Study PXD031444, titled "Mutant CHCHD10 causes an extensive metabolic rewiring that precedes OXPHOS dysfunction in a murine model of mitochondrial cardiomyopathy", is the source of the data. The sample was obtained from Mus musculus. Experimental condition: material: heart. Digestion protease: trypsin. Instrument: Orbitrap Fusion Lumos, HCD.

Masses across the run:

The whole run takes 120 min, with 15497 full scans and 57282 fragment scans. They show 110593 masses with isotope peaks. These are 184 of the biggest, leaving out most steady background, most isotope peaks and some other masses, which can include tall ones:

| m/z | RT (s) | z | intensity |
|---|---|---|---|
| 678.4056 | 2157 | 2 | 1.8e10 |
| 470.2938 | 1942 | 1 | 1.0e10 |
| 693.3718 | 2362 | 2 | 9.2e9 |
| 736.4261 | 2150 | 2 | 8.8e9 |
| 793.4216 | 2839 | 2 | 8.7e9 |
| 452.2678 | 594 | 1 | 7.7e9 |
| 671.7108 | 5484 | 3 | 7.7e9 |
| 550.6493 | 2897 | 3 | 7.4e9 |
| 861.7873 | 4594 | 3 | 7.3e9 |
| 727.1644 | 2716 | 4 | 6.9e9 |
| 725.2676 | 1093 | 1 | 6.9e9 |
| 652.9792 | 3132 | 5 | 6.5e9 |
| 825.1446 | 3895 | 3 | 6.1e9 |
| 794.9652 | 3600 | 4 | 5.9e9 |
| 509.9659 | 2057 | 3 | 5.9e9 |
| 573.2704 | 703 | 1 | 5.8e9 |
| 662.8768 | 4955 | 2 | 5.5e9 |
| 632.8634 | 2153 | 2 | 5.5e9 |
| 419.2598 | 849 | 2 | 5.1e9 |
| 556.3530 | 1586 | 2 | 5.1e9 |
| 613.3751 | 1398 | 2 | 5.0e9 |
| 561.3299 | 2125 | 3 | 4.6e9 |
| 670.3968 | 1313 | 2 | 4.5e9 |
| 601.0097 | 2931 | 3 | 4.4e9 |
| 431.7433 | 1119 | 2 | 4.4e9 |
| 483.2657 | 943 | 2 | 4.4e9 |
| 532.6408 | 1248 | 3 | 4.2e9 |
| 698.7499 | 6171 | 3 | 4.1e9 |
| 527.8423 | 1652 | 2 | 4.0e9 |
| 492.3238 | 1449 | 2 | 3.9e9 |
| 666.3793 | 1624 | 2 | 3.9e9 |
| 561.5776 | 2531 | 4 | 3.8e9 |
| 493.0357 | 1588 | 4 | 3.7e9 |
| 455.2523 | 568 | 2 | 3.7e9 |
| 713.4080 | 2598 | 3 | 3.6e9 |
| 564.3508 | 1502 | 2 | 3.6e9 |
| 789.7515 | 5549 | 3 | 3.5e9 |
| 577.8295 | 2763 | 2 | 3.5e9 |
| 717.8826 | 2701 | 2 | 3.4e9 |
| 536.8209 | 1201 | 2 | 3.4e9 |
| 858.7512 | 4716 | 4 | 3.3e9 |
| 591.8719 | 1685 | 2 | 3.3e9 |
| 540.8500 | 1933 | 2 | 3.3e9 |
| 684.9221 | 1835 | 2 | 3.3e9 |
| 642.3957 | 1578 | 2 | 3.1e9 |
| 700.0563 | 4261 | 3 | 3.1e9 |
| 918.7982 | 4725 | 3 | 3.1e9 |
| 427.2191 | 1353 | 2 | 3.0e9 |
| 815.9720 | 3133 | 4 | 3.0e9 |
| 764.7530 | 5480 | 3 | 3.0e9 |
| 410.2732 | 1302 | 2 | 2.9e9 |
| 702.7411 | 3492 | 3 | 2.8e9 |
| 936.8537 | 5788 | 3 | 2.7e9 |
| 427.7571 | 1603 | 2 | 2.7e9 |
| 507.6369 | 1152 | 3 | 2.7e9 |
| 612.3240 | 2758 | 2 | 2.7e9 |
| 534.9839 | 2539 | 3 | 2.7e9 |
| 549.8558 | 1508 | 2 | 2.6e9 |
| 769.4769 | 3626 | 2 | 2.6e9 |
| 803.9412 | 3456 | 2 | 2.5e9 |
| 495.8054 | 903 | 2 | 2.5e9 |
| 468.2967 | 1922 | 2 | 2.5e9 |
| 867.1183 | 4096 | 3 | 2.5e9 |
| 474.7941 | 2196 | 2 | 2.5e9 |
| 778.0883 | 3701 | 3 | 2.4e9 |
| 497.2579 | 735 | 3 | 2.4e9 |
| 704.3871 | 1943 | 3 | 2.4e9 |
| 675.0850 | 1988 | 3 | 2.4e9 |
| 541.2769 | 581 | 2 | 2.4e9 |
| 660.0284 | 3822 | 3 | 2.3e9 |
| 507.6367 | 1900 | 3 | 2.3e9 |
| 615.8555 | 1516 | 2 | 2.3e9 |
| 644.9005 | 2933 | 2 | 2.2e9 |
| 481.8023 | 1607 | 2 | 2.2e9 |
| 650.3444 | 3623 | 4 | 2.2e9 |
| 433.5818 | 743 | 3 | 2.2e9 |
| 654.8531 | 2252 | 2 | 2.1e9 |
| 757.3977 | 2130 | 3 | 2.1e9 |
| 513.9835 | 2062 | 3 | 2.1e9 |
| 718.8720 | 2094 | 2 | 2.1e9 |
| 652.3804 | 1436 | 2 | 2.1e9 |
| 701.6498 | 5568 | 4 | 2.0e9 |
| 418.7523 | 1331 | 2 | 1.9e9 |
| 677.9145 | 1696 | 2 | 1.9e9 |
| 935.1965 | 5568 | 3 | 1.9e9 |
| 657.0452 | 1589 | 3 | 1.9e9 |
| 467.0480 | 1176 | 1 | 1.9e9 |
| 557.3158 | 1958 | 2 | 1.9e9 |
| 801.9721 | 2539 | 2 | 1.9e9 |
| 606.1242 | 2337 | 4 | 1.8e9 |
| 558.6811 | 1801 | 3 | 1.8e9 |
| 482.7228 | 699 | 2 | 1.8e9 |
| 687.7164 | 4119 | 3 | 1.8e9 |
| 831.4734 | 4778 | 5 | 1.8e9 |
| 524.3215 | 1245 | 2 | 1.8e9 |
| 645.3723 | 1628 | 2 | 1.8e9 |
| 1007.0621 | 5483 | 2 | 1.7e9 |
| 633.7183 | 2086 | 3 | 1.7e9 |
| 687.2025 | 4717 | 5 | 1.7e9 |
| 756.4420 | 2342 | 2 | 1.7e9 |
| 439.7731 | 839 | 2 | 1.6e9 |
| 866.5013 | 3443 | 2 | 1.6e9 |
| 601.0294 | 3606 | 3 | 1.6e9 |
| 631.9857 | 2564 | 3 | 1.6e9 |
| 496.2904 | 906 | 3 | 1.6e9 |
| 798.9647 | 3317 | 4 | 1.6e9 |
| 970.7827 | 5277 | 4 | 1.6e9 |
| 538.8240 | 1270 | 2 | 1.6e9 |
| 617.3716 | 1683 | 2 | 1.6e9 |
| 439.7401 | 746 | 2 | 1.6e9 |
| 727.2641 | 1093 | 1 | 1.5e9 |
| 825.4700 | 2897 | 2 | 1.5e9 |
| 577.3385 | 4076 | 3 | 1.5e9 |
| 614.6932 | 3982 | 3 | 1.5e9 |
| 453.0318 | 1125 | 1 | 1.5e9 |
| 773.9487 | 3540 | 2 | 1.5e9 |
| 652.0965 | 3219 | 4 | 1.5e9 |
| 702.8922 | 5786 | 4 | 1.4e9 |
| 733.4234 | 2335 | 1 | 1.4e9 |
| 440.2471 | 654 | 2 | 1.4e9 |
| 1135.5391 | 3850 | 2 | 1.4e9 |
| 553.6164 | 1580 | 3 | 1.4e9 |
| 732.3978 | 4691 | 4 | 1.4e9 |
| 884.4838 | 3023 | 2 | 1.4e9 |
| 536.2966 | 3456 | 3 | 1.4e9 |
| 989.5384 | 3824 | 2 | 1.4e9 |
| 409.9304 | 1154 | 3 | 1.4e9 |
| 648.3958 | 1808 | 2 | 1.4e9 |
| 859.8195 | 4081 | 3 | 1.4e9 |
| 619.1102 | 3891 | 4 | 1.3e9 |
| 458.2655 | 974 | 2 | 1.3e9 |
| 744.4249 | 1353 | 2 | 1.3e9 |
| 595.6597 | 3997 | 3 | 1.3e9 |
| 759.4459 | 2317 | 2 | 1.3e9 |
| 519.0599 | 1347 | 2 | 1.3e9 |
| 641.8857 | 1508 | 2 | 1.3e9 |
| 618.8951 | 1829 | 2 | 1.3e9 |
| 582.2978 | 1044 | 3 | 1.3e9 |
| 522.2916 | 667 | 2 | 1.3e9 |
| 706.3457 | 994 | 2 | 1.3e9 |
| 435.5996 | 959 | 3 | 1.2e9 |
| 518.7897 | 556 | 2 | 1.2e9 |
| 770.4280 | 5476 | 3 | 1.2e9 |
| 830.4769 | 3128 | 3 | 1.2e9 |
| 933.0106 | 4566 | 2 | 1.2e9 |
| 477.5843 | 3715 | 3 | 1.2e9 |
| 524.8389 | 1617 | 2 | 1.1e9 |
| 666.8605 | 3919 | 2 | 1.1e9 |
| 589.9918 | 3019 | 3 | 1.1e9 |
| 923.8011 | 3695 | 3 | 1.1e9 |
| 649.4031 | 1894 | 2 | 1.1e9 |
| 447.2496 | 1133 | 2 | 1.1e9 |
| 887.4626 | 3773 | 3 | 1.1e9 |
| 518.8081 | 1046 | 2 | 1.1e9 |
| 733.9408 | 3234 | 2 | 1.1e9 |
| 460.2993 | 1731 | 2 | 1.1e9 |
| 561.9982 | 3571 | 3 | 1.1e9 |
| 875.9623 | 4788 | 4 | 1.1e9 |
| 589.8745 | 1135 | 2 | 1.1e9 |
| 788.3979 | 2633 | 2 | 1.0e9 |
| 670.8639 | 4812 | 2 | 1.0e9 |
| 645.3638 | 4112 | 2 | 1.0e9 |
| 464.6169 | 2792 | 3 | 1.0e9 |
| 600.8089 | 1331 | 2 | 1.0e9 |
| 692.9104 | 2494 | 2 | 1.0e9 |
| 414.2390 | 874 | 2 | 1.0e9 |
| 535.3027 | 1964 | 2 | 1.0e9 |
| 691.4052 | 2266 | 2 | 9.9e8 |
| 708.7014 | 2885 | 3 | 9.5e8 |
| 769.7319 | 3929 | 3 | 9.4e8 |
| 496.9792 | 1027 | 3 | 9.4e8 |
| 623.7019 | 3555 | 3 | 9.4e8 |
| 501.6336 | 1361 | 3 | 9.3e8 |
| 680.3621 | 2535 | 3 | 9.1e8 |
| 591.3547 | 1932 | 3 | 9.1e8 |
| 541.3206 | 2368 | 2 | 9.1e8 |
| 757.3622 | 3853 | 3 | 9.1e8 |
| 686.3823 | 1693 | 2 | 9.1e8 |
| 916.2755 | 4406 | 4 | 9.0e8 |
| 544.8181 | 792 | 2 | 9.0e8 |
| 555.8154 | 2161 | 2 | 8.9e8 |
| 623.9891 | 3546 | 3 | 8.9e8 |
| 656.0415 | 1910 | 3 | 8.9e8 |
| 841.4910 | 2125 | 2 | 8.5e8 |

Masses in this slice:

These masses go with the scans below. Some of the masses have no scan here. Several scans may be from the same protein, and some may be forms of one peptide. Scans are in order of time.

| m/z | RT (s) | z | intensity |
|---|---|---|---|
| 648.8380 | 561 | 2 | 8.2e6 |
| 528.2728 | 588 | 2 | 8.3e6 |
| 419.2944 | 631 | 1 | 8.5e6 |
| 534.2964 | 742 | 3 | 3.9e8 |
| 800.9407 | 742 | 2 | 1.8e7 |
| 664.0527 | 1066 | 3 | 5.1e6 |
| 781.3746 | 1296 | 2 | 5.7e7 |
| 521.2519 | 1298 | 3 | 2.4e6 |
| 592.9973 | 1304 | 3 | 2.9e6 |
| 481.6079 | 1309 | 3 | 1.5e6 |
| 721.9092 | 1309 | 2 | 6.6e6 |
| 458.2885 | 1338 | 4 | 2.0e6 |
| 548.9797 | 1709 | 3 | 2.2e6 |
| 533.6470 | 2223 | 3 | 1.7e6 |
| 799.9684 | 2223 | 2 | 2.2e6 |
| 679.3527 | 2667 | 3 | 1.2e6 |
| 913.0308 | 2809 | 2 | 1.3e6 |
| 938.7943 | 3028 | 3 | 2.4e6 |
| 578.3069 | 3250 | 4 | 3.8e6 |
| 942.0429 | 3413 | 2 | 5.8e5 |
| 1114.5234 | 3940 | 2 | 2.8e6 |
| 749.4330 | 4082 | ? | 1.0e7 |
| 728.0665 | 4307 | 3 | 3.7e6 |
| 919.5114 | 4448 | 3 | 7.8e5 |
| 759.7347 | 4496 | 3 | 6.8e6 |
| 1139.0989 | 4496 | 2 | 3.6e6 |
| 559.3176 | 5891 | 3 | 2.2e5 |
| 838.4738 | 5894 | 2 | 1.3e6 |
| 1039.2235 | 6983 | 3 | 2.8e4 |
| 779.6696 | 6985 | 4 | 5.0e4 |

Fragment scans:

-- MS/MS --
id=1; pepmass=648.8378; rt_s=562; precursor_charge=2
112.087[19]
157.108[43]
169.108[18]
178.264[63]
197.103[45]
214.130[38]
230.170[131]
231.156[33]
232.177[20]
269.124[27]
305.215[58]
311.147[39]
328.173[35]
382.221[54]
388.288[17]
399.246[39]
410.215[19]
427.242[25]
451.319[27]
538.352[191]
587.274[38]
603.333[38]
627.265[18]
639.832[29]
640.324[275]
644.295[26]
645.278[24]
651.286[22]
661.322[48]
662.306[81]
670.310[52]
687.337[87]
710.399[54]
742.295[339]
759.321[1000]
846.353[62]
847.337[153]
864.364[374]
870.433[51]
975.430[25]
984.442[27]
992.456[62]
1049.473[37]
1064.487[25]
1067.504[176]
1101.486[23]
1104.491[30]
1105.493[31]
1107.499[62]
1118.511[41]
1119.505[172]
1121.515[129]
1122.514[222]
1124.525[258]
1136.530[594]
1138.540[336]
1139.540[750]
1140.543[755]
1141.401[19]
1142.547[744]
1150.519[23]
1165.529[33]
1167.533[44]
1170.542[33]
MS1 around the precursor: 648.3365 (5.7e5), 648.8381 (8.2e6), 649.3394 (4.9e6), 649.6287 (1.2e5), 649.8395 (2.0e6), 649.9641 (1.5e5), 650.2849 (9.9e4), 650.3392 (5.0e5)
Shortlist:
1. RGNVC[Carbamidomethyl]GDSK[TMTpro] | 99%
What each peak is: 112.087 immonium R-NH3 | 197.103 b2-NH3 | 214.130 b2 | 305.215 cleaved tag | 311.147 b3-NH3 | 328.173 b3 | 399.246 a4 | 410.215 b4-NH3 | 427.242 b4 | 451.319 y1 | 538.352 y2 | 587.274 b5 | 627.265 b6-NH3 | 639.832 precursor-H2O(2+) | 640.324 precursor-NH3(2+) | 644.295 b6 | 710.399 y4 | 742.295 b7-NH3 | 759.321 b7 | 846.353 b8 | 870.433 y5

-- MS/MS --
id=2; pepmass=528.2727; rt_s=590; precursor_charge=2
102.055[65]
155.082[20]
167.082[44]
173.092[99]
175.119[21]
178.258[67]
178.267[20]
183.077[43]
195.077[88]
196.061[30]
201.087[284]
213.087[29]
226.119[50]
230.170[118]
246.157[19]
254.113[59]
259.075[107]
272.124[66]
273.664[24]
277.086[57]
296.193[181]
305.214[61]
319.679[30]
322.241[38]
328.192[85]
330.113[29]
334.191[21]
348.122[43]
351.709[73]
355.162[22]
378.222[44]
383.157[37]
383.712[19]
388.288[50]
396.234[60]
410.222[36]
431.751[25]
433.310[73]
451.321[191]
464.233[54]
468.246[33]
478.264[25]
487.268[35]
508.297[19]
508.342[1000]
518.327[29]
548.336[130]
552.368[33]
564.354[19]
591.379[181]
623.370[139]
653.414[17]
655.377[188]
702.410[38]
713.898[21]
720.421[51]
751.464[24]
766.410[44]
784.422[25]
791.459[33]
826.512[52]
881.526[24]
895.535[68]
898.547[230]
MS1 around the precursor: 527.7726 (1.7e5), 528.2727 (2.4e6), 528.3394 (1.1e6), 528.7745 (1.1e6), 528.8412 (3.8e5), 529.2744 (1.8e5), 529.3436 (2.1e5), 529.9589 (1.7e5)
Shortlist:
1. EAAEM[Oxidation]GK[TMTpro] | 99%
What each peak is: 102.055 a1 | 173.092 a2 | 183.077 b2-H2O | 201.087 b2 | 254.113 b3-H2O | 259.075 int. EM[Oxidation]-H2O | 272.124 b3 | 277.086 int. EM[Oxidation] | 305.214 cleaved tag | 330.113 int. AEM[Oxidation]-H2O | 348.122 int. AEM[Oxidation] | 383.157 b4-H2O | 383.712 y4-H2O(2+) | 433.310 y1-H2O | 451.321 y1 | 508.342 y2 | 591.379 y3-CH4SO | 655.377 y3 | 720.421 y4-CH4SO | 766.410 y4-H2O | 784.422 y4 | 791.459 y5-CH4SO

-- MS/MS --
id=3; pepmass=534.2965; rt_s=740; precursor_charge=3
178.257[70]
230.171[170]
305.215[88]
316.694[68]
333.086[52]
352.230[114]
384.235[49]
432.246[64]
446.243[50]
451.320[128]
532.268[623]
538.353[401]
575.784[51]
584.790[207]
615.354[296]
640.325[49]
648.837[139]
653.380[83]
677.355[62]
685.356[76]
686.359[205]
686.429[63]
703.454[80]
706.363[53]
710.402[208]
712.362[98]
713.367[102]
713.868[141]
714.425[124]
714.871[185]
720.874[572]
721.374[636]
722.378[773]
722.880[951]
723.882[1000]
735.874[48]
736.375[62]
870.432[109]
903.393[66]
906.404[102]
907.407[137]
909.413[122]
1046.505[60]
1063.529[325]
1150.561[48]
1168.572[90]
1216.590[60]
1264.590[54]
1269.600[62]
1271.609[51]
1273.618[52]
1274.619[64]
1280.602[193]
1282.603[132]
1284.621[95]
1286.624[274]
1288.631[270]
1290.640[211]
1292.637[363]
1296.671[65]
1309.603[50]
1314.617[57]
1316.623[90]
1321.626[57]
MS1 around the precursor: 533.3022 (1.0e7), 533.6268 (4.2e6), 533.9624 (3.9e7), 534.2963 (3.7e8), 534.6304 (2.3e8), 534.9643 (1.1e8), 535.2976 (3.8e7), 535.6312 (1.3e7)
Compared with scan 1, the neutral mass is about 304.21 Da heavier. Recurring here: scan 1's y1, y2, y4 and y5. Shifted by that mass: scan 1's b7 to 1063.529, b8 to 1150.561.
Shortlist:
1. [TMTpro]-RGNVC[Carbamidomethyl]GDSK[TMTpro] | 99%
What each peak is: 305.215 cleaved tag | 316.694 b3(2+) | 333.086 int. C[Carbamidomethyl]GD | 446.243 b5(2+) | 451.320 y1 | 532.268 b7(2+) | 538.353 y2 | 575.784 b8(2+) | 615.354 b3-NH3 | 653.380 y3 | 710.402 y4 | 714.425 b4-NH3 | 870.432 y5 | 1046.505 b7-NH3 | 1063.529 b7 | 1150.561 b8

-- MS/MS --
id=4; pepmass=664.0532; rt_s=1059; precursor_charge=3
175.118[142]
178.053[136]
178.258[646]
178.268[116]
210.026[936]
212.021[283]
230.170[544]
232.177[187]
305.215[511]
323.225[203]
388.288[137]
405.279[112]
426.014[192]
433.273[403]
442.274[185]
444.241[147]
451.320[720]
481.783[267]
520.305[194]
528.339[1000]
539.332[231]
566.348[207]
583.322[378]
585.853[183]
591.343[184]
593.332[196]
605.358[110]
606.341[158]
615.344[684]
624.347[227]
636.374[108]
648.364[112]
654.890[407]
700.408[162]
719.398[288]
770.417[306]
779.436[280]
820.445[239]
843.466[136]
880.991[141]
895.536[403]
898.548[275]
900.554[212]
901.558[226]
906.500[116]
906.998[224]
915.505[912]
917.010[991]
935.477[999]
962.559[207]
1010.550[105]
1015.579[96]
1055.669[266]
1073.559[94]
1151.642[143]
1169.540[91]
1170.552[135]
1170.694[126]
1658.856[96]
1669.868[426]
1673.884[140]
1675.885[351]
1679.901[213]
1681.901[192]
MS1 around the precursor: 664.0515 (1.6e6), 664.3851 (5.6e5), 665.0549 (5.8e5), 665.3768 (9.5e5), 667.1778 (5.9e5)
Shortlist:
1. [TMTpro]-QSAGATN[Deamidated]GK[TMTpro]DK[TMTpro] | 99%
What each peak is: 305.215 cleaved tag | 405.279 a1 | 433.273 b1 | 451.320 y1 | 520.305 b2 | 528.339 y4(2+) | 566.348 y2 | 585.853 y5(2+) | 591.343 b3 | 605.358 int. N[Deamidated]GK[TMTpro] | 636.374 y6(2+) | 648.364 b4 | 700.408 y8(2+) | 719.398 b5 | 770.417 b10(2+) | 779.436 y10(2+) | 820.445 b6 | 935.477 b7 | 1055.669 y4 | 1170.694 y5

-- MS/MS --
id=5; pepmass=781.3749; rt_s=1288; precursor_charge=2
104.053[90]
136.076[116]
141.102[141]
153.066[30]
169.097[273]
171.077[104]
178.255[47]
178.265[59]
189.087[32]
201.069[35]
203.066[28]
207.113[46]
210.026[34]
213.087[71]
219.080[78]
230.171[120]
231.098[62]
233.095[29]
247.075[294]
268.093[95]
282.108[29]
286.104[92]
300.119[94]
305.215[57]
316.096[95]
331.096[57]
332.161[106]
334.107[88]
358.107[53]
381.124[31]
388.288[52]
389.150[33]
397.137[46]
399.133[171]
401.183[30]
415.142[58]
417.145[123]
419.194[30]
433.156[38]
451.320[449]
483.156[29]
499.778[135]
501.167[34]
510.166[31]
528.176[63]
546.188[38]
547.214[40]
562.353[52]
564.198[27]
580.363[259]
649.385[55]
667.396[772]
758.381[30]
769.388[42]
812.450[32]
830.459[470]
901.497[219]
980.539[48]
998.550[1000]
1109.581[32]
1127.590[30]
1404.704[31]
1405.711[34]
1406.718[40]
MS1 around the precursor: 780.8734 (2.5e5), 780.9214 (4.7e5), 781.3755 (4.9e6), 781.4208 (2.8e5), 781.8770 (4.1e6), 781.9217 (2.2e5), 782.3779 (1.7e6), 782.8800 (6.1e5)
Shortlist:
1. MDSTEPAYSEK[TMTpro] | 99%
What each peak is: 104.053 immonium M | 136.076 immonium Y | 141.102 int. PA-CO | 169.097 int. PA | 171.077 int. ST-H2O | 189.087 int. ST | 203.066 int. DS | 213.087 int. TE-H2O | 219.080 a2 | 231.098 int. TE | 247.075 b2 | 305.215 cleaved tag | 316.096 b3-H2O | 332.161 int. PAY | 334.107 b3 | 417.145 b4-H2O | 419.194 int. PAYS | 433.156 int. DSTE | 451.320 y1 | 499.778 y6(2+) | 546.188 b5-H2O | 562.353 y2-H2O | 564.198 b5 | 580.363 y2 | 649.385 y3-H2O | 667.396 y3 | 812.450 y4-H2O | 830.459 y4 | 901.497 y5 | 980.539 y6-H2O | 998.550 y6 | 1109.581 y7-H2O | 1127.590 y7

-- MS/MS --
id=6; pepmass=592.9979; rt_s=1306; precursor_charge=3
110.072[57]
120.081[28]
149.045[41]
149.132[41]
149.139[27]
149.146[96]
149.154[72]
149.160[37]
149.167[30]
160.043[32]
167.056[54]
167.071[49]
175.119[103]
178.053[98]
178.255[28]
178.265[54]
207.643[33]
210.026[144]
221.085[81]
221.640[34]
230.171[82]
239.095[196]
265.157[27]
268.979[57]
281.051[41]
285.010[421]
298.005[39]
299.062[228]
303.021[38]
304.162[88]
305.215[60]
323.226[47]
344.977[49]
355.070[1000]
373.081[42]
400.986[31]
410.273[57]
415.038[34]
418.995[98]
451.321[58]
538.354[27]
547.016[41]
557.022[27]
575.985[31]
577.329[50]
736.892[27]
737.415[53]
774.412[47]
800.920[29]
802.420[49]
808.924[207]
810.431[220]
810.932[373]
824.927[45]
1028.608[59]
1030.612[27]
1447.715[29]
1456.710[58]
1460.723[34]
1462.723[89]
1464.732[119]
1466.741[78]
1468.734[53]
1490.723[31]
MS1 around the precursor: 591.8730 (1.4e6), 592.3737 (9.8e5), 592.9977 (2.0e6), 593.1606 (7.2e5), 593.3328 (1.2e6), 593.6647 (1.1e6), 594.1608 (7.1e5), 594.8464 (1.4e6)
Shortlist:
1. [TMTpro]-GSQFTSK[TMTpro]EER | 90%
What each peak is: 120.081 immonium F | 175.119 y1 | 304.162 y2 | 305.215 cleaved tag | 577.329 b3 | 737.415 b8(2+)

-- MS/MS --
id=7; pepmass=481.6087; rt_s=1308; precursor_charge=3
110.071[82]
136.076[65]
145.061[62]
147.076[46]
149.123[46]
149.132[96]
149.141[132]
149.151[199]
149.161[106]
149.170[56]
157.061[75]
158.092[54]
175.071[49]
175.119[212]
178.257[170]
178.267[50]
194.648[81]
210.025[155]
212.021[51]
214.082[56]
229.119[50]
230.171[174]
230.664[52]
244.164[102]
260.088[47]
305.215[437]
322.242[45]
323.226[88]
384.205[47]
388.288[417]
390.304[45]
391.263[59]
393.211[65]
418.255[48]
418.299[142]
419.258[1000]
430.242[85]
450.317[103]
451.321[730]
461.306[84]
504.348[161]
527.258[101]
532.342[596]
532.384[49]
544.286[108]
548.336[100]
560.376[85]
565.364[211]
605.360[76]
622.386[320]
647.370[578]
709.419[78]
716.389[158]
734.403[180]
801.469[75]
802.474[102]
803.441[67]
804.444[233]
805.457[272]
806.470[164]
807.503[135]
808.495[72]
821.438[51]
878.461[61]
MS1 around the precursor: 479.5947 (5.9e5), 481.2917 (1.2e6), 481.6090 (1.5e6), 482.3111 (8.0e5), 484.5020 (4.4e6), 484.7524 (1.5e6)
Shortlist:
1. [TMTpro]-NLDSSGNK[TMTpro] | 99%
What each peak is: 145.061 int. SG | 147.076 int. SS-CO | 157.061 int. SS-H2O | 175.071 int. SS | 229.119 int. LD | 305.215 cleaved tag | 391.263 a1 | 419.258 b1 | 451.321 y1 | 504.348 a2 | 532.342 b2 | 548.336 y2-NH3 | 565.364 y2 | 605.360 y3-NH3 | 622.386 y3 | 647.370 b3 | 709.419 y4 | 716.389 b4-H2O | 734.403 b4 | 821.438 b5 | 878.461 b6

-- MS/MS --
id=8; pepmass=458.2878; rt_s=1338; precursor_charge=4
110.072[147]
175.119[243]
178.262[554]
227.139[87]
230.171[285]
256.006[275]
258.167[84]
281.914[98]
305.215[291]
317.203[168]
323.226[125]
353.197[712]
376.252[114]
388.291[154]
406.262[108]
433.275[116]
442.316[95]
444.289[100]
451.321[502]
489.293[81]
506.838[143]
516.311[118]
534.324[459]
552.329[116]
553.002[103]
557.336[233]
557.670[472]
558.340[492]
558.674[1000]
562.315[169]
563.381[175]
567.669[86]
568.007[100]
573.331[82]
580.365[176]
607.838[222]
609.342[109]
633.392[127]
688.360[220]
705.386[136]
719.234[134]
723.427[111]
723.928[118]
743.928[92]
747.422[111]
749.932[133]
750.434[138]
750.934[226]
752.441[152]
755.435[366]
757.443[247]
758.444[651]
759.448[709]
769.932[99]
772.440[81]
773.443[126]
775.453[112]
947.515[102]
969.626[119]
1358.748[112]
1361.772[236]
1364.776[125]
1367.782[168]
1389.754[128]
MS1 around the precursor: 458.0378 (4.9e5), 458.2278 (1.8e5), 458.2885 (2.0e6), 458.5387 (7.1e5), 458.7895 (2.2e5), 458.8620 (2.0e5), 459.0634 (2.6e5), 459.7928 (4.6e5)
Shortlist:
1. [TMTpro]-REDLEK[TMTpro]K[TMTpro] | 99%
What each peak is: 305.215 cleaved tag | 353.197 b3(2+) | 442.316 y2(2+) | 451.321 y1 | 506.838 y3(2+) | 563.381 y4(2+) | 573.331 b2-NH3 | 688.360 b3-NH3 | 705.386 b3 | 947.515 b5

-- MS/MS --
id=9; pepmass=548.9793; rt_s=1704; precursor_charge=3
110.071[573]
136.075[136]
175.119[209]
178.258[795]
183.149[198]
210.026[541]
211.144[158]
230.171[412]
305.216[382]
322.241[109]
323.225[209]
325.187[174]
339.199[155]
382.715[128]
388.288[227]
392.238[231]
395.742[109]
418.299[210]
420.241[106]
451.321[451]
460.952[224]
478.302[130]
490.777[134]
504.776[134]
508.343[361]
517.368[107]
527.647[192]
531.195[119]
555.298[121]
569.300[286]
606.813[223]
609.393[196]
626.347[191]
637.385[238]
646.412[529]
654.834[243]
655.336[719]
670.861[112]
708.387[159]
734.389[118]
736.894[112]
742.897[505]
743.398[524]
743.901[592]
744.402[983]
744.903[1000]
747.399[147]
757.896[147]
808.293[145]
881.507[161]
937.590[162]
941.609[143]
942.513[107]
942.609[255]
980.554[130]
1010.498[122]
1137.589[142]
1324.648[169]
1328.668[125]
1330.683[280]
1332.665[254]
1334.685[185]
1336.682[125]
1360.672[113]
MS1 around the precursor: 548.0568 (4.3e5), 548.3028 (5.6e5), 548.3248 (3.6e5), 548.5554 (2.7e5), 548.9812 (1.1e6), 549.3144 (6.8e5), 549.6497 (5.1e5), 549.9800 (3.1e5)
Shortlist:
1. [TMTpro]-RSESPFEGK[TMTpro] | 90%
What each peak is: 305.216 cleaved tag | 339.199 b3(2+) | 382.715 b4(2+) | 451.321 y1 | 504.776 b6(2+) | 508.343 y2 | 569.300 b7(2+) | 637.385 y3 | 747.399 b4-NH3 | 881.507 y5 | 1137.589 b7

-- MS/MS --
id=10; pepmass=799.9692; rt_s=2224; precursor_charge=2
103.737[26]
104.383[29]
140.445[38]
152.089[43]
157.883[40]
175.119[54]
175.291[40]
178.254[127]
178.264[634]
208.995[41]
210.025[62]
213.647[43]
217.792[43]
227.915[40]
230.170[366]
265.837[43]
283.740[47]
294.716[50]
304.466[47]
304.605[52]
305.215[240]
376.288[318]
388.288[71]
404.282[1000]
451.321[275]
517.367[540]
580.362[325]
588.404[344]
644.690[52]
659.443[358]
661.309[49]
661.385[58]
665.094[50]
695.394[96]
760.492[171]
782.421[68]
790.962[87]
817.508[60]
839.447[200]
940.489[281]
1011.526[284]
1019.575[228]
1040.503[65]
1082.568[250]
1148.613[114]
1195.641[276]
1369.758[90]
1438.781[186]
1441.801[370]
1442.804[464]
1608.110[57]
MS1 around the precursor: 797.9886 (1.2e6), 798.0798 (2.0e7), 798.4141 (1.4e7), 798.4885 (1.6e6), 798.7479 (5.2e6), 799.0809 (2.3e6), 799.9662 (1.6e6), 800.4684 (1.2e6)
Shortlist:
1. [TMTpro]-VIAATGSDEK[TMTpro] | 99%
What each peak is: 305.215 cleaved tag | 376.288 a1 | 404.282 b1 | 451.321 y1 | 517.367 b2 | 580.362 y2 | 588.404 b3 | 659.443 b4 | 695.394 y3 | 760.492 b5 | 782.421 y4 | 790.962 precursor-H2O(2+) | 817.508 b6 | 839.447 y5 | 940.489 y6 | 1011.526 y7 | 1019.575 b8 | 1082.568 y8 | 1148.613 b9 | 1195.641 y9

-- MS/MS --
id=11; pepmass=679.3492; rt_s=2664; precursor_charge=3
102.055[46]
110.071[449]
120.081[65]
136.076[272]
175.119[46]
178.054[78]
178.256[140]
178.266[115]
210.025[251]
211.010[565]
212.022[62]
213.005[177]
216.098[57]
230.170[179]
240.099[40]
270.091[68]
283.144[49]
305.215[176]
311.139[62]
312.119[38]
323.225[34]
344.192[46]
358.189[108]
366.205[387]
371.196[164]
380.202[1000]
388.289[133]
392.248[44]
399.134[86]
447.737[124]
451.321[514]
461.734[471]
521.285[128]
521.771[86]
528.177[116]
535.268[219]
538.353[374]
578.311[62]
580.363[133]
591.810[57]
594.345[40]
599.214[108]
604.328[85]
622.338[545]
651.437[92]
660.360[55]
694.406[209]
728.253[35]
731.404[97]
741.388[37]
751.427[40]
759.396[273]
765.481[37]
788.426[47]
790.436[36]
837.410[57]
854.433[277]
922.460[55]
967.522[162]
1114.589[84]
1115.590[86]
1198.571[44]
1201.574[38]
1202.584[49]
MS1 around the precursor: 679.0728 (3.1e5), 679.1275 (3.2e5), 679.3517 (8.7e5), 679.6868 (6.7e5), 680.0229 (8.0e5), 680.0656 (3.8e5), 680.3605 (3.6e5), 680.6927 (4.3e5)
Shortlist:
1. [TMTpro]-SETHYFLC[Carbamidomethyl]NEK[TMTpro] | 90%
What each peak is: 102.055 immonium E | 110.071 immonium H | 120.081 immonium F | 136.076 immonium Y | 283.144 int. YF-CO | 305.215 cleaved tag | 311.139 int. YF | 371.196 b4-H2O(2+) | 380.202 b4(2+) | 392.248 b1 | 451.321 y1 | 461.734 b5(2+) | 521.285 b2 | 535.268 b6(2+) | 580.363 y2 | 591.810 b7(2+) | 594.345 a3 | 604.328 b3-H2O | 622.338 b3 | 694.406 y3 | 731.404 a4 | 741.388 b4-H2O | 759.396 b4 | 837.410 y4-NH3 | 854.433 y4 | 922.460 b5 | 967.522 y5 | 1114.589 y6 | 1115.590 y6 isotope

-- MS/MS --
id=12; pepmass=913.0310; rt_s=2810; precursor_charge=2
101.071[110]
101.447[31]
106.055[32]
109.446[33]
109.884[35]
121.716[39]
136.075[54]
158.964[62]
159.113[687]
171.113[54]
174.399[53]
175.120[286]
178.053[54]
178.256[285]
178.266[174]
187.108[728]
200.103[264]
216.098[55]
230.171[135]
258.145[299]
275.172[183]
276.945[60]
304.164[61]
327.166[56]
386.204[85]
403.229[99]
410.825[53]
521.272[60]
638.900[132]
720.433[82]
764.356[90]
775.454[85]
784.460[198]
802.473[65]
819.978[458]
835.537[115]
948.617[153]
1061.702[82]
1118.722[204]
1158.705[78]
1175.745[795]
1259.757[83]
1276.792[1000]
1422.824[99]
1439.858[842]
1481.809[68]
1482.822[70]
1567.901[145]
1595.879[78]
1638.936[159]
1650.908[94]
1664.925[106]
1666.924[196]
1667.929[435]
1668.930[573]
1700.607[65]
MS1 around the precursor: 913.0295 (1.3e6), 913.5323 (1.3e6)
Shortlist:
1. SVAQYTGGIIK[TMTpro]VER | 99%
What each peak is: 101.071 immonium Q | 136.075 immonium Y | 159.113 a2 | 171.113 int. VA | 175.120 y1 | 187.108 b2 | 200.103 int. AQ | 216.098 int. TGG | 258.145 b3 | 304.164 y2 | 386.204 b4 | 403.229 y3 | 638.900 y9(2+) | 720.433 y10(2+) | 764.356 b8 | 775.454 y11-H2O(2+) | 784.460 y11(2+) | 819.978 y12(2+) | 835.537 y4 | 948.617 y5 | 1061.702 y6 | 1118.722 y7 | 1158.705 y8-NH3 | 1175.745 y8 | 1259.757 y9-NH3 | 1276.792 y9 | 1422.824 b11 | 1439.858 y10 | 1567.901 y11 | 1638.936 y12

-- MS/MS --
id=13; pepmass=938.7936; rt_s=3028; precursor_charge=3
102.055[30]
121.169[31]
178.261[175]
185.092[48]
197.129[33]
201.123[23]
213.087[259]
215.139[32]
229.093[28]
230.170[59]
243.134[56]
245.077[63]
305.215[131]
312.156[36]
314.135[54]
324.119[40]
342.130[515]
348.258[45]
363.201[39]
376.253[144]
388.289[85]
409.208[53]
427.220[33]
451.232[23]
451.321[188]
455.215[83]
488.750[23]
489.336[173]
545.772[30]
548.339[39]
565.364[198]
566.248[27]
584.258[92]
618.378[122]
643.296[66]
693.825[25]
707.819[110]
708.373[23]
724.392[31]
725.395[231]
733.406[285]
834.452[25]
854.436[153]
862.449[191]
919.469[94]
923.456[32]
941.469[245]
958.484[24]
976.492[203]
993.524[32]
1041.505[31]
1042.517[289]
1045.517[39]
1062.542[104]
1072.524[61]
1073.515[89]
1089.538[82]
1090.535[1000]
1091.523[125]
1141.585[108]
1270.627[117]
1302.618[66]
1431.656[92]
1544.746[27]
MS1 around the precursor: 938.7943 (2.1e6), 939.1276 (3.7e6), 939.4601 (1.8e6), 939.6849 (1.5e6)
Shortlist:
1. [TMTpro]-AIEDEGGNPDEIEVTSEC[Carbamidomethyl]NK[TMTpro] | 99%
What each peak is: 102.055 immonium E | 185.092 int. PD-CO | 201.123 int. VT | 213.087 int. PD | 215.139 int. IE-CO | 229.093 int. GGN | 243.134 int. IE | 245.077 int. ED | 305.215 cleaved tag | 324.119 int. PDE-H2O | 342.130 int. PDE | 348.258 a1 | 363.201 y3(2+) | 376.253 b1 | 451.321 y1 | 455.215 int. PDEI | 489.336 b2 | 548.339 y2-NH3 | 565.364 y2 | 584.258 int. PDEIE | 618.378 b3 | 708.373 y3-NH3 | 725.395 y3 | 733.406 b4 | 834.452 a5 | 854.436 y4 | 862.449 b5 | 919.469 b6 | 923.456 y5-H2O | 941.469 y5 | 958.484 b7-H2O | 976.492 b7 | 1042.517 y6 | 1062.542 a8 | 1072.524 b8-H2O | 1073.515 b8-NH3 | 1090.535 b8 | 1141.585 y7 | 1270.627 y8 | 1302.618 b10 | 1431.656 b11 | 1544.746 b12

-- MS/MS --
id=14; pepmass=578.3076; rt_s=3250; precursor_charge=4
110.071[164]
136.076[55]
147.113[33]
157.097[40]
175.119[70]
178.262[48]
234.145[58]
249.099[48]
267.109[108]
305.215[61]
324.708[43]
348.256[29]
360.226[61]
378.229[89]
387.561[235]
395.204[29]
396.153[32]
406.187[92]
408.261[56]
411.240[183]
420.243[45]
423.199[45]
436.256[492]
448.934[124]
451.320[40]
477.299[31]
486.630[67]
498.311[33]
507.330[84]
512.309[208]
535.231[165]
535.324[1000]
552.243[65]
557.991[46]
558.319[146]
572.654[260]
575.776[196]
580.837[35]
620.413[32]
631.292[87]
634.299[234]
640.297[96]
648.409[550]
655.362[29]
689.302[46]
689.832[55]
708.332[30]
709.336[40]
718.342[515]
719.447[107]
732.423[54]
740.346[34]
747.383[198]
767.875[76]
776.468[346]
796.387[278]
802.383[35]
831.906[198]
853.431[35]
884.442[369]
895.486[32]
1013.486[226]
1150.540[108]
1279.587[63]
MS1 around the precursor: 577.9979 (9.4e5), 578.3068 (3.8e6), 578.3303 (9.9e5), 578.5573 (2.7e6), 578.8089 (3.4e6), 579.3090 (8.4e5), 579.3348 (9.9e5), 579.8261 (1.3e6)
Shortlist:
1. [TMTpro]-MVLAGVGVEHEHLVEC[Carbamidomethyl]AR | 99%
What each peak is: 110.071 immonium H | 157.097 int. GV | 175.119 y1 | 249.099 int. EH-H2O | 267.109 int. EH | 305.215 cleaved tag | 396.153 int. EHE | 406.187 y3 | 408.261 a1 | 423.199 int. GVEH | 436.256 b1 | 507.330 a2 | 535.231 y4 | 535.324 b2 | 575.776 y9(2+) | 620.413 a3 | 631.292 y10-H2O(2+) | 634.299 y5 | 640.297 y10(2+) | 648.409 b3 | 689.832 y11(2+) | 709.336 y12-H2O(2+) | 718.342 y12(2+) | 719.447 b4 | 747.383 y6 | 767.875 y13(2+) | 776.468 b5 | 796.387 y14(2+) | 831.906 y15(2+) | 884.442 y7 | 1013.486 y8 | 1150.540 y9 | 1279.587 y10

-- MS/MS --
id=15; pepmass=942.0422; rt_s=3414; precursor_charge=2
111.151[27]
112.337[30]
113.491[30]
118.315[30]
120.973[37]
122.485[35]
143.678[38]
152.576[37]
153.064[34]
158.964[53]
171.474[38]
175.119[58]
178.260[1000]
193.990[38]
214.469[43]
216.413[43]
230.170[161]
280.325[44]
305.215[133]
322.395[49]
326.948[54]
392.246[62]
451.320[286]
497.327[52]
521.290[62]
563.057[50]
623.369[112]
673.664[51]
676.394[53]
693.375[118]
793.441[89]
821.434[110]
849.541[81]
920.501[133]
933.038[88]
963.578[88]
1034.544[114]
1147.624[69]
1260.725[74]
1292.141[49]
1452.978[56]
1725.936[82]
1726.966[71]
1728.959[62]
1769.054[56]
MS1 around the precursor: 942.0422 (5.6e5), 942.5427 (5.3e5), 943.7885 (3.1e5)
Shortlist:
1. [TMTpro]-SETAQVNLLGDK[TMTpro] | 99%
What each peak is: 305.215 cleaved tag | 392.246 b1 | 451.320 y1 | 521.290 b2 | 623.369 y3 | 693.375 b4 | 793.441 a5 | 821.434 b5 | 849.541 y5 | 920.501 b6 | 933.038 precursor-H2O(2+) | 963.578 y6 | 1034.544 b7 | 1147.624 b8

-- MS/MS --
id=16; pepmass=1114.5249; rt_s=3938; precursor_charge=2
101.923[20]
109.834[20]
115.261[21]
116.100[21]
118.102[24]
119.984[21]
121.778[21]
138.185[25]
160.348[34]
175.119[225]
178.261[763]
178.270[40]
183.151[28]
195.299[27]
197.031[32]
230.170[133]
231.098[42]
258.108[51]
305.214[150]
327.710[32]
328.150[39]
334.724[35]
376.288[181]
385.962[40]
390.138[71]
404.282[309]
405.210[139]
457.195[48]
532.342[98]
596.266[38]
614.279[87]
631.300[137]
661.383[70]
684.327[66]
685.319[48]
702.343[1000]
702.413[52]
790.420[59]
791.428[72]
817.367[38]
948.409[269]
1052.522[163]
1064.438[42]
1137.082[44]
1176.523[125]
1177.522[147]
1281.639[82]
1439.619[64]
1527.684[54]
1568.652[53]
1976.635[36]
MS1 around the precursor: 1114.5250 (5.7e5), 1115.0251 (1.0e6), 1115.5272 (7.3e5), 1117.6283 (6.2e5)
Shortlist:
1. [TMTpro]-VQEEFDIDMDAPETER | 99%
What each peak is: 175.119 y1 | 231.098 int. ET | 258.108 int. QE | 305.214 cleaved tag | 328.150 int. PET | 376.288 a1 | 404.282 b1 | 405.210 y3 | 457.195 int. PETE | 532.342 b2 | 614.279 y5-NH3 | 631.300 y5 | 661.383 b3 | 684.327 y6-H2O | 685.319 y6-NH3 | 702.343 y6 | 790.420 b4 | 817.367 y7 | 948.409 y8 | 1052.522 b6 | 1176.523 y10 | 1177.522 y10 isotope

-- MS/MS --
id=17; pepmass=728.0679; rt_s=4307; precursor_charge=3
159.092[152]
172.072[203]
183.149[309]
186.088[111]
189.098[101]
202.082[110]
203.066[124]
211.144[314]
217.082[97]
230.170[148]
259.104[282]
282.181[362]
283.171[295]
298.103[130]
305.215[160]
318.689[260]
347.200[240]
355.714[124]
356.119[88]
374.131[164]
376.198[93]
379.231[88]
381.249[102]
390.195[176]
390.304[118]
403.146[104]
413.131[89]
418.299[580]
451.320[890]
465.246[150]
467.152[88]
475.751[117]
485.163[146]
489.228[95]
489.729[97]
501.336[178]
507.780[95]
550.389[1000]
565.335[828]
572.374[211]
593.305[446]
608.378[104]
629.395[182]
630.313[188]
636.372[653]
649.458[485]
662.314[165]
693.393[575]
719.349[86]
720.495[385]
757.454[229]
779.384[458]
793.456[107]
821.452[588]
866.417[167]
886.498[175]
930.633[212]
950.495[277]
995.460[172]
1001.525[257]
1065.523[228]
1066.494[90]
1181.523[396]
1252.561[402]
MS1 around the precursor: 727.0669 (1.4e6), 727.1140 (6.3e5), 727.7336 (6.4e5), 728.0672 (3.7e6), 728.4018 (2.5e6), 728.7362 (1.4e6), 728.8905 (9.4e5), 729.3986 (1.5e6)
Shortlist:
1. [TMTpro]-C[Carbamidomethyl]QWSEADAPLAVVK[TMTpro] | 99%
What each peak is: 159.092 immonium W | 282.181 int. APL | 305.215 cleaved tag | 381.249 int. PLAV | 403.146 int. SEAD | 451.320 y1 | 465.246 b1 | 501.336 y7(2+) | 550.389 y2 | 593.305 b2 | 649.458 y3 | 720.495 y4 | 779.384 b3 | 866.417 b4 | 930.633 y6 | 995.460 b5 | 1066.494 b6 | 1181.523 b7 | 1252.561 b8

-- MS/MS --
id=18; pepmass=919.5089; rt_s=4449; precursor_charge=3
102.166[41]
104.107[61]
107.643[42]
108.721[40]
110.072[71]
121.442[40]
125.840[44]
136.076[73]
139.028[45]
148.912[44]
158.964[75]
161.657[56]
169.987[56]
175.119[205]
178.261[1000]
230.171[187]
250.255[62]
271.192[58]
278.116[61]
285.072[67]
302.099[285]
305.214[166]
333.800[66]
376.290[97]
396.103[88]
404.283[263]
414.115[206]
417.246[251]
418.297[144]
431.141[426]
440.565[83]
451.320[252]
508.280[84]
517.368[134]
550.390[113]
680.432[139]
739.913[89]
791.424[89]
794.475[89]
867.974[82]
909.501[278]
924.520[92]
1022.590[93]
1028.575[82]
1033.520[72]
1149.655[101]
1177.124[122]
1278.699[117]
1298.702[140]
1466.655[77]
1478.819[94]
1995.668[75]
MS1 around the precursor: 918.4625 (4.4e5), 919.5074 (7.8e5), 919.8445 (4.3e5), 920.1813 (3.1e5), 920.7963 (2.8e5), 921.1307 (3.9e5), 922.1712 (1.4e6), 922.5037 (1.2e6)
Shortlist:
1. [TMTpro]-VLYNDLGAQVTEGK[TMTpro]QDLER | 99%
What each peak is: 136.076 immonium Y | 175.119 y1 | 305.214 cleaved tag | 376.290 a1 | 404.283 b1 | 417.246 y3 | 517.368 b2 | 680.432 b3 | 739.913 y10(2+) | 794.475 b4 | 867.974 y13(2+) | 909.501 b5 | 924.520 y14(2+) | 1022.590 b6 | 1149.655 y7 | 1177.124 y18(2+) | 1278.699 b9 | 1478.819 b11

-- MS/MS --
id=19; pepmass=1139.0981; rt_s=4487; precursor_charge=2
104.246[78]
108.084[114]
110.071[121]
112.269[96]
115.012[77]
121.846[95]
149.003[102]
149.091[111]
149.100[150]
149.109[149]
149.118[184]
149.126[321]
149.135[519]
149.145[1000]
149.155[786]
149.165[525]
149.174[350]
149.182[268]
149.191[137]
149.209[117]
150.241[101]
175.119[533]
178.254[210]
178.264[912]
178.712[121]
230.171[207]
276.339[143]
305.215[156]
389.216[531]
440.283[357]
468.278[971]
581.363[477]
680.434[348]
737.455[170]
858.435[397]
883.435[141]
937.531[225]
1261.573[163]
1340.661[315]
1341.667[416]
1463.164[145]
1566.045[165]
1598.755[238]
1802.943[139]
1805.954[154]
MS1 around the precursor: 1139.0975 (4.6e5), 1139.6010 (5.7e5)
Shortlist:
1. [TMTpro]-YLVGAEPAWGAPGTVDVDR | 90%
What each peak is: 175.119 y1 | 305.215 cleaved tag | 389.216 y3 | 440.283 a1 | 468.278 b1 | 581.363 b2 | 680.434 b3 | 737.455 b4 | 858.435 y8 | 937.531 b6 | 1340.661 y13 | 1341.667 y13 isotope

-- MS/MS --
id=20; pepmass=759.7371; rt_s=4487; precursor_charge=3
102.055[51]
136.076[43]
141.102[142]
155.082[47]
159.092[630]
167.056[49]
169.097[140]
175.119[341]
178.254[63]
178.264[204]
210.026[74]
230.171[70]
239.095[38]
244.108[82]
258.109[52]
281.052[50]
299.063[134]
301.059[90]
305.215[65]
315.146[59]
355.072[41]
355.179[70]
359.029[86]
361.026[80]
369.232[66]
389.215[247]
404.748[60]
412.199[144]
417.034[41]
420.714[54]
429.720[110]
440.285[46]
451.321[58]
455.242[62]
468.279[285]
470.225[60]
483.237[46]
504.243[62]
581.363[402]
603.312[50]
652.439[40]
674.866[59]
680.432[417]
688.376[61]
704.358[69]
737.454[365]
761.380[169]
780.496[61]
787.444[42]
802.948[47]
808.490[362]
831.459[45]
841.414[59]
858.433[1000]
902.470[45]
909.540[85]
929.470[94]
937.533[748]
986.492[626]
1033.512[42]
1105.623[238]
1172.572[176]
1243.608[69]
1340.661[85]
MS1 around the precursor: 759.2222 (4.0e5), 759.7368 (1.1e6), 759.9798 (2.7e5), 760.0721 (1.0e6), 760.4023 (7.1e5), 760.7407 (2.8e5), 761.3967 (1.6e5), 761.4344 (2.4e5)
Same neutral mass as scan 19, in a different charge state and at about the same time. The peaks in common include scan 19's b2, b3, b4, b6, y1, y3, y8 and y13.
Shortlist:
1. [TMTpro]-YLVGAEPAWGAPGTVDVDR | 99%
What each peak is: 102.055 immonium E | 136.076 immonium Y | 141.102 int. PA-CO | 155.082 int. PG | 159.092 immonium W | 169.097 int. PA | 175.119 y1 | 244.108 y4-NH3(2+) | 258.109 int. GAE | 305.215 cleaved tag | 315.146 int. AWG | 355.179 int. PAW | 389.215 y3 | 412.199 int. PAWG | 420.714 y8-H2O(2+) | 429.720 y8(2+) | 440.285 a1 | 468.279 b1 | 470.225 int. PGTVD | 483.237 int. PAWGA | 504.243 y4 | 581.363 b2 | 603.312 y5 | 652.439 a3 | 680.432 b3 | 704.358 y6 | 737.454 b4 | 761.380 y7 | 780.496 a5 | 808.490 b5 | 841.414 y8-NH3 | 858.433 y8 | 909.540 a6 | 929.470 y9 | 937.533 b6 | 986.492 y10 | 1105.623 b8 | 1172.572 y11 | 1243.608 y12 | 1340.661 y13

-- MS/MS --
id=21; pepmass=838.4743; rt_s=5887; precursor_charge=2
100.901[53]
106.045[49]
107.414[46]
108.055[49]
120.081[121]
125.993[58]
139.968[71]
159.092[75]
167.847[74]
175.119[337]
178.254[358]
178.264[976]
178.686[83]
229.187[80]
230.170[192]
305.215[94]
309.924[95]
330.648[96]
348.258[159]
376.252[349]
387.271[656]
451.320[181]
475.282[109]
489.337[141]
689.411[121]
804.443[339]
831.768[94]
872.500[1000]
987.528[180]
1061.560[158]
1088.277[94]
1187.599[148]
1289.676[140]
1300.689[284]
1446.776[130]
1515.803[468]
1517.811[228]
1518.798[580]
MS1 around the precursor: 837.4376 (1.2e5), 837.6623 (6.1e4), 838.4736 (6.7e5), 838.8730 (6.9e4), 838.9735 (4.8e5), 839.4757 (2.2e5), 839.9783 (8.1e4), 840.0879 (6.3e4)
Shortlist:
1. [TMTpro]-ALAEDWALDLVR | 99%
What each peak is: 159.092 immonium W | 175.119 y1 | 305.215 cleaved tag | 348.258 a1 | 376.252 b1 | 387.271 y3 | 489.337 b2 | 689.411 b4 | 804.443 b5 | 872.500 y7 | 987.528 y8 | 1061.560 b7 | 1187.599 y10 | 1289.676 b9 | 1300.689 y11

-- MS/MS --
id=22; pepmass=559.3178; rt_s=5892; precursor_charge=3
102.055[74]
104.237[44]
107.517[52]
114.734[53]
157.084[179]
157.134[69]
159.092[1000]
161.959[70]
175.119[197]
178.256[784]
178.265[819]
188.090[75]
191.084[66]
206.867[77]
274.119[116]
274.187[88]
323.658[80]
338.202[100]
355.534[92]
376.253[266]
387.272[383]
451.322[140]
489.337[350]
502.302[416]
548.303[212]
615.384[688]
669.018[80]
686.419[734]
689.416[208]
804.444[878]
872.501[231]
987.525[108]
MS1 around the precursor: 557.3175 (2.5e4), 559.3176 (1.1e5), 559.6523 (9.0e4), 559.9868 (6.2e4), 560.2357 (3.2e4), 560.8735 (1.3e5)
The same neutral mass as scan 21, in a different charge state and at about the same time. The peaks in common include that scan's b1, b2, b4, b5, y1, y3, y7 and y8.
Shortlist:
1. [TMTpro]-ALAEDWALDLVR | 99%
What each peak is: 102.055 immonium E | 159.092 immonium W | 175.119 y1 | 274.187 y2 | 376.253 b1 | 387.272 y3 | 489.337 b2 | 502.302 y4 | 615.384 y5 | 686.419 y6 | 689.416 b4 | 804.444 b5 | 872.501 y7 | 987.525 y8

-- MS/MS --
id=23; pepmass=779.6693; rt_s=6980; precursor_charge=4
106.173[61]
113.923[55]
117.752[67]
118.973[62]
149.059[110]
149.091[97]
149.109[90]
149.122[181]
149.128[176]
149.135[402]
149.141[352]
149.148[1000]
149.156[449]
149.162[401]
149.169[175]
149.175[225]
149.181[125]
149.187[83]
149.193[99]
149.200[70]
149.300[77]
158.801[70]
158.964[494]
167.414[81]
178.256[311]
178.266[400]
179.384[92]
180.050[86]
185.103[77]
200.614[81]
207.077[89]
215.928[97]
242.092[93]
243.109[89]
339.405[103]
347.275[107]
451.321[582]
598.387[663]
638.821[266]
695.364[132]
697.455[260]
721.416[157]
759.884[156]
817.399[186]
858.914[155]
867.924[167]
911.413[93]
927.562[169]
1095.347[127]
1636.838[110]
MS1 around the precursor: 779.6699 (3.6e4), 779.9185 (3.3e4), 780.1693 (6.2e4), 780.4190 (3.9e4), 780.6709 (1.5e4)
Shortlist:
1. SSK[TMTpro]NPEEAELEDTLNQVMVVFK[TMTpro] | 90%
What each peak is: 451.321 y1 | 598.387 y2 | 638.821 b9(2+) | 695.364 b10(2+) | 697.455 y3 | 721.416 b4 | 759.884 b11(2+) | 817.399 b12(2+) | 858.914 b13-H2O(2+) | 867.924 b13(2+) | 927.562 y5

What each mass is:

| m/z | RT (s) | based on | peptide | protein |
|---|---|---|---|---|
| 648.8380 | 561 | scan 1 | RGNVC[Carbamidomethyl]GDSK[TMTpro] | Eef1a2 |
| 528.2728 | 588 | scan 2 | EAAEM[Oxidation]GK[TMTpro] | Eef1a2 (or a close relative) |
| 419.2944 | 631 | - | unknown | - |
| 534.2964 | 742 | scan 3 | [TMTpro]-RGNVC[Carbamidomethyl]GDSK[TMTpro] | Eef1a2 |
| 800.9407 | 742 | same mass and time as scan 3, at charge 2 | [TMTpro]-RGNVC[Carbamidomethyl]GDSK[TMTpro] | Eef1a2 |
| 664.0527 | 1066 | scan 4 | [TMTpro]-QSAGATN[Deamidated]GK[TMTpro]DK[TMTpro] | Pcp4 |
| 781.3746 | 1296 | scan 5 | MDSTEPAYSEK[TMTpro] | Eef1a2 |
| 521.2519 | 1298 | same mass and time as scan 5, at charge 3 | MDSTEPAYSEK[TMTpro] | Eef1a2 |
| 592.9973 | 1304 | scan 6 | [TMTpro]-GSQFTSK[TMTpro]EER | Smc3 |
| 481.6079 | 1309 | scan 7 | [TMTpro]-NLDSSGNK[TMTpro] | Safb |
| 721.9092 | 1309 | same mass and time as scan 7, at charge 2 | [TMTpro]-NLDSSGNK[TMTpro] | Safb |
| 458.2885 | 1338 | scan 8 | [TMTpro]-REDLEK[TMTpro]K[TMTpro] | Smc3 (or a close relative) |
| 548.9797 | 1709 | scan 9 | [TMTpro]-RSESPFEGK[TMTpro] | Map1b |
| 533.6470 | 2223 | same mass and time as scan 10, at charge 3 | [TMTpro]-VIAATGSDEK[TMTpro] | Cryzl2 |
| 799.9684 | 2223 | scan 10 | [TMTpro]-VIAATGSDEK[TMTpro] | Cryzl2 |
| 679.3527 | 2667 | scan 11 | [TMTpro]-SETHYFLC[Carbamidomethyl]NEK[TMTpro] | Cd93 |
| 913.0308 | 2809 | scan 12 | SVAQYTGGIIK[TMTpro]VER | Pmpca |
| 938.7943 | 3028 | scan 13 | [TMTpro]-AIEDEGGNPDEIEVTSEC[Carbamidomethyl]NK[TMTpro] | Safb |
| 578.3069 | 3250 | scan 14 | [TMTpro]-MVLAGVGVEHEHLVEC[Carbamidomethyl]AR | Pmpca |
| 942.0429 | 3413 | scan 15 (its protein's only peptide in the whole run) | [TMTpro]-SETAQVNLLGDK[TMTpro] | Ngly1 (rests on one peptide) |
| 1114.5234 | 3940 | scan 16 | [TMTpro]-VQEEFDIDMDAPETER | Pcp4 |
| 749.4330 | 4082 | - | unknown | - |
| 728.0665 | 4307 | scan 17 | [TMTpro]-C[Carbamidomethyl]QWSEADAPLAVVK[TMTpro] | Safb (or a close relative) |
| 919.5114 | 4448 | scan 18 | [TMTpro]-VLYNDLGAQVTEGK[TMTpro]QDLER | Utrn |
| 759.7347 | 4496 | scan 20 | [TMTpro]-YLVGAEPAWGAPGTVDVDR | Pmpca |
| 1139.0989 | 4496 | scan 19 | [TMTpro]-YLVGAEPAWGAPGTVDVDR | Pmpca |
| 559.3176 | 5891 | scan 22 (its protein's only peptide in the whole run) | [TMTpro]-ALAEDWALDLVR | Mocs3 (rests on one peptide) |
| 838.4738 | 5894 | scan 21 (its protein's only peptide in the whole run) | [TMTpro]-ALAEDWALDLVR | Mocs3 (rests on one peptide) |
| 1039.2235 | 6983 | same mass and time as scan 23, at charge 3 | SSK[TMTpro]NPEEAELEDTLNQVMVVFK[TMTpro] | Cul1 |
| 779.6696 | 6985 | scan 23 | SSK[TMTpro]NPEEAELEDTLNQVMVVFK[TMTpro] | Cul1 |

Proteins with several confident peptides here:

- Scans 1, 2, 3 and 5: 3 peptides of Elongation factor 1-alpha 2 (Eef1a2, P62631). These scans cover residues 45-51, 155-165 and 322-330 of its 463 residues. 1 of the peptides could also come from a close relative.
- Scans 4 and 16: 2 peptides of Calmodulin regulator protein PCP4 (Pcp4, P63054). These scans cover residues 5-15 and 26-41 of its 62 residues.
- Scans 6 and 8: 2 peptides of Structural maintenance of chromosomes protein 3 (Smc3, Q9CW03). These scans cover residues 382-391 and 487-493 of its 1217 residues. 1 of the peptides could also come from a close relative.
- Scans 7, 13 and 17: 3 peptides of Scaffold attachment factor B1 (Safb, D3YXK2). These scans cover residues 47-54, 64-83 and 303-316 of its 937 residues. 1 of the peptides could also come from a close relative.
- Scans 12, 14, 19 and 20: 3 peptides of Mitochondrial-processing peptidase subunit alpha (Pmpca, Q9DC61). These scans cover residues 250-267 and 269-301 of its 524 residues.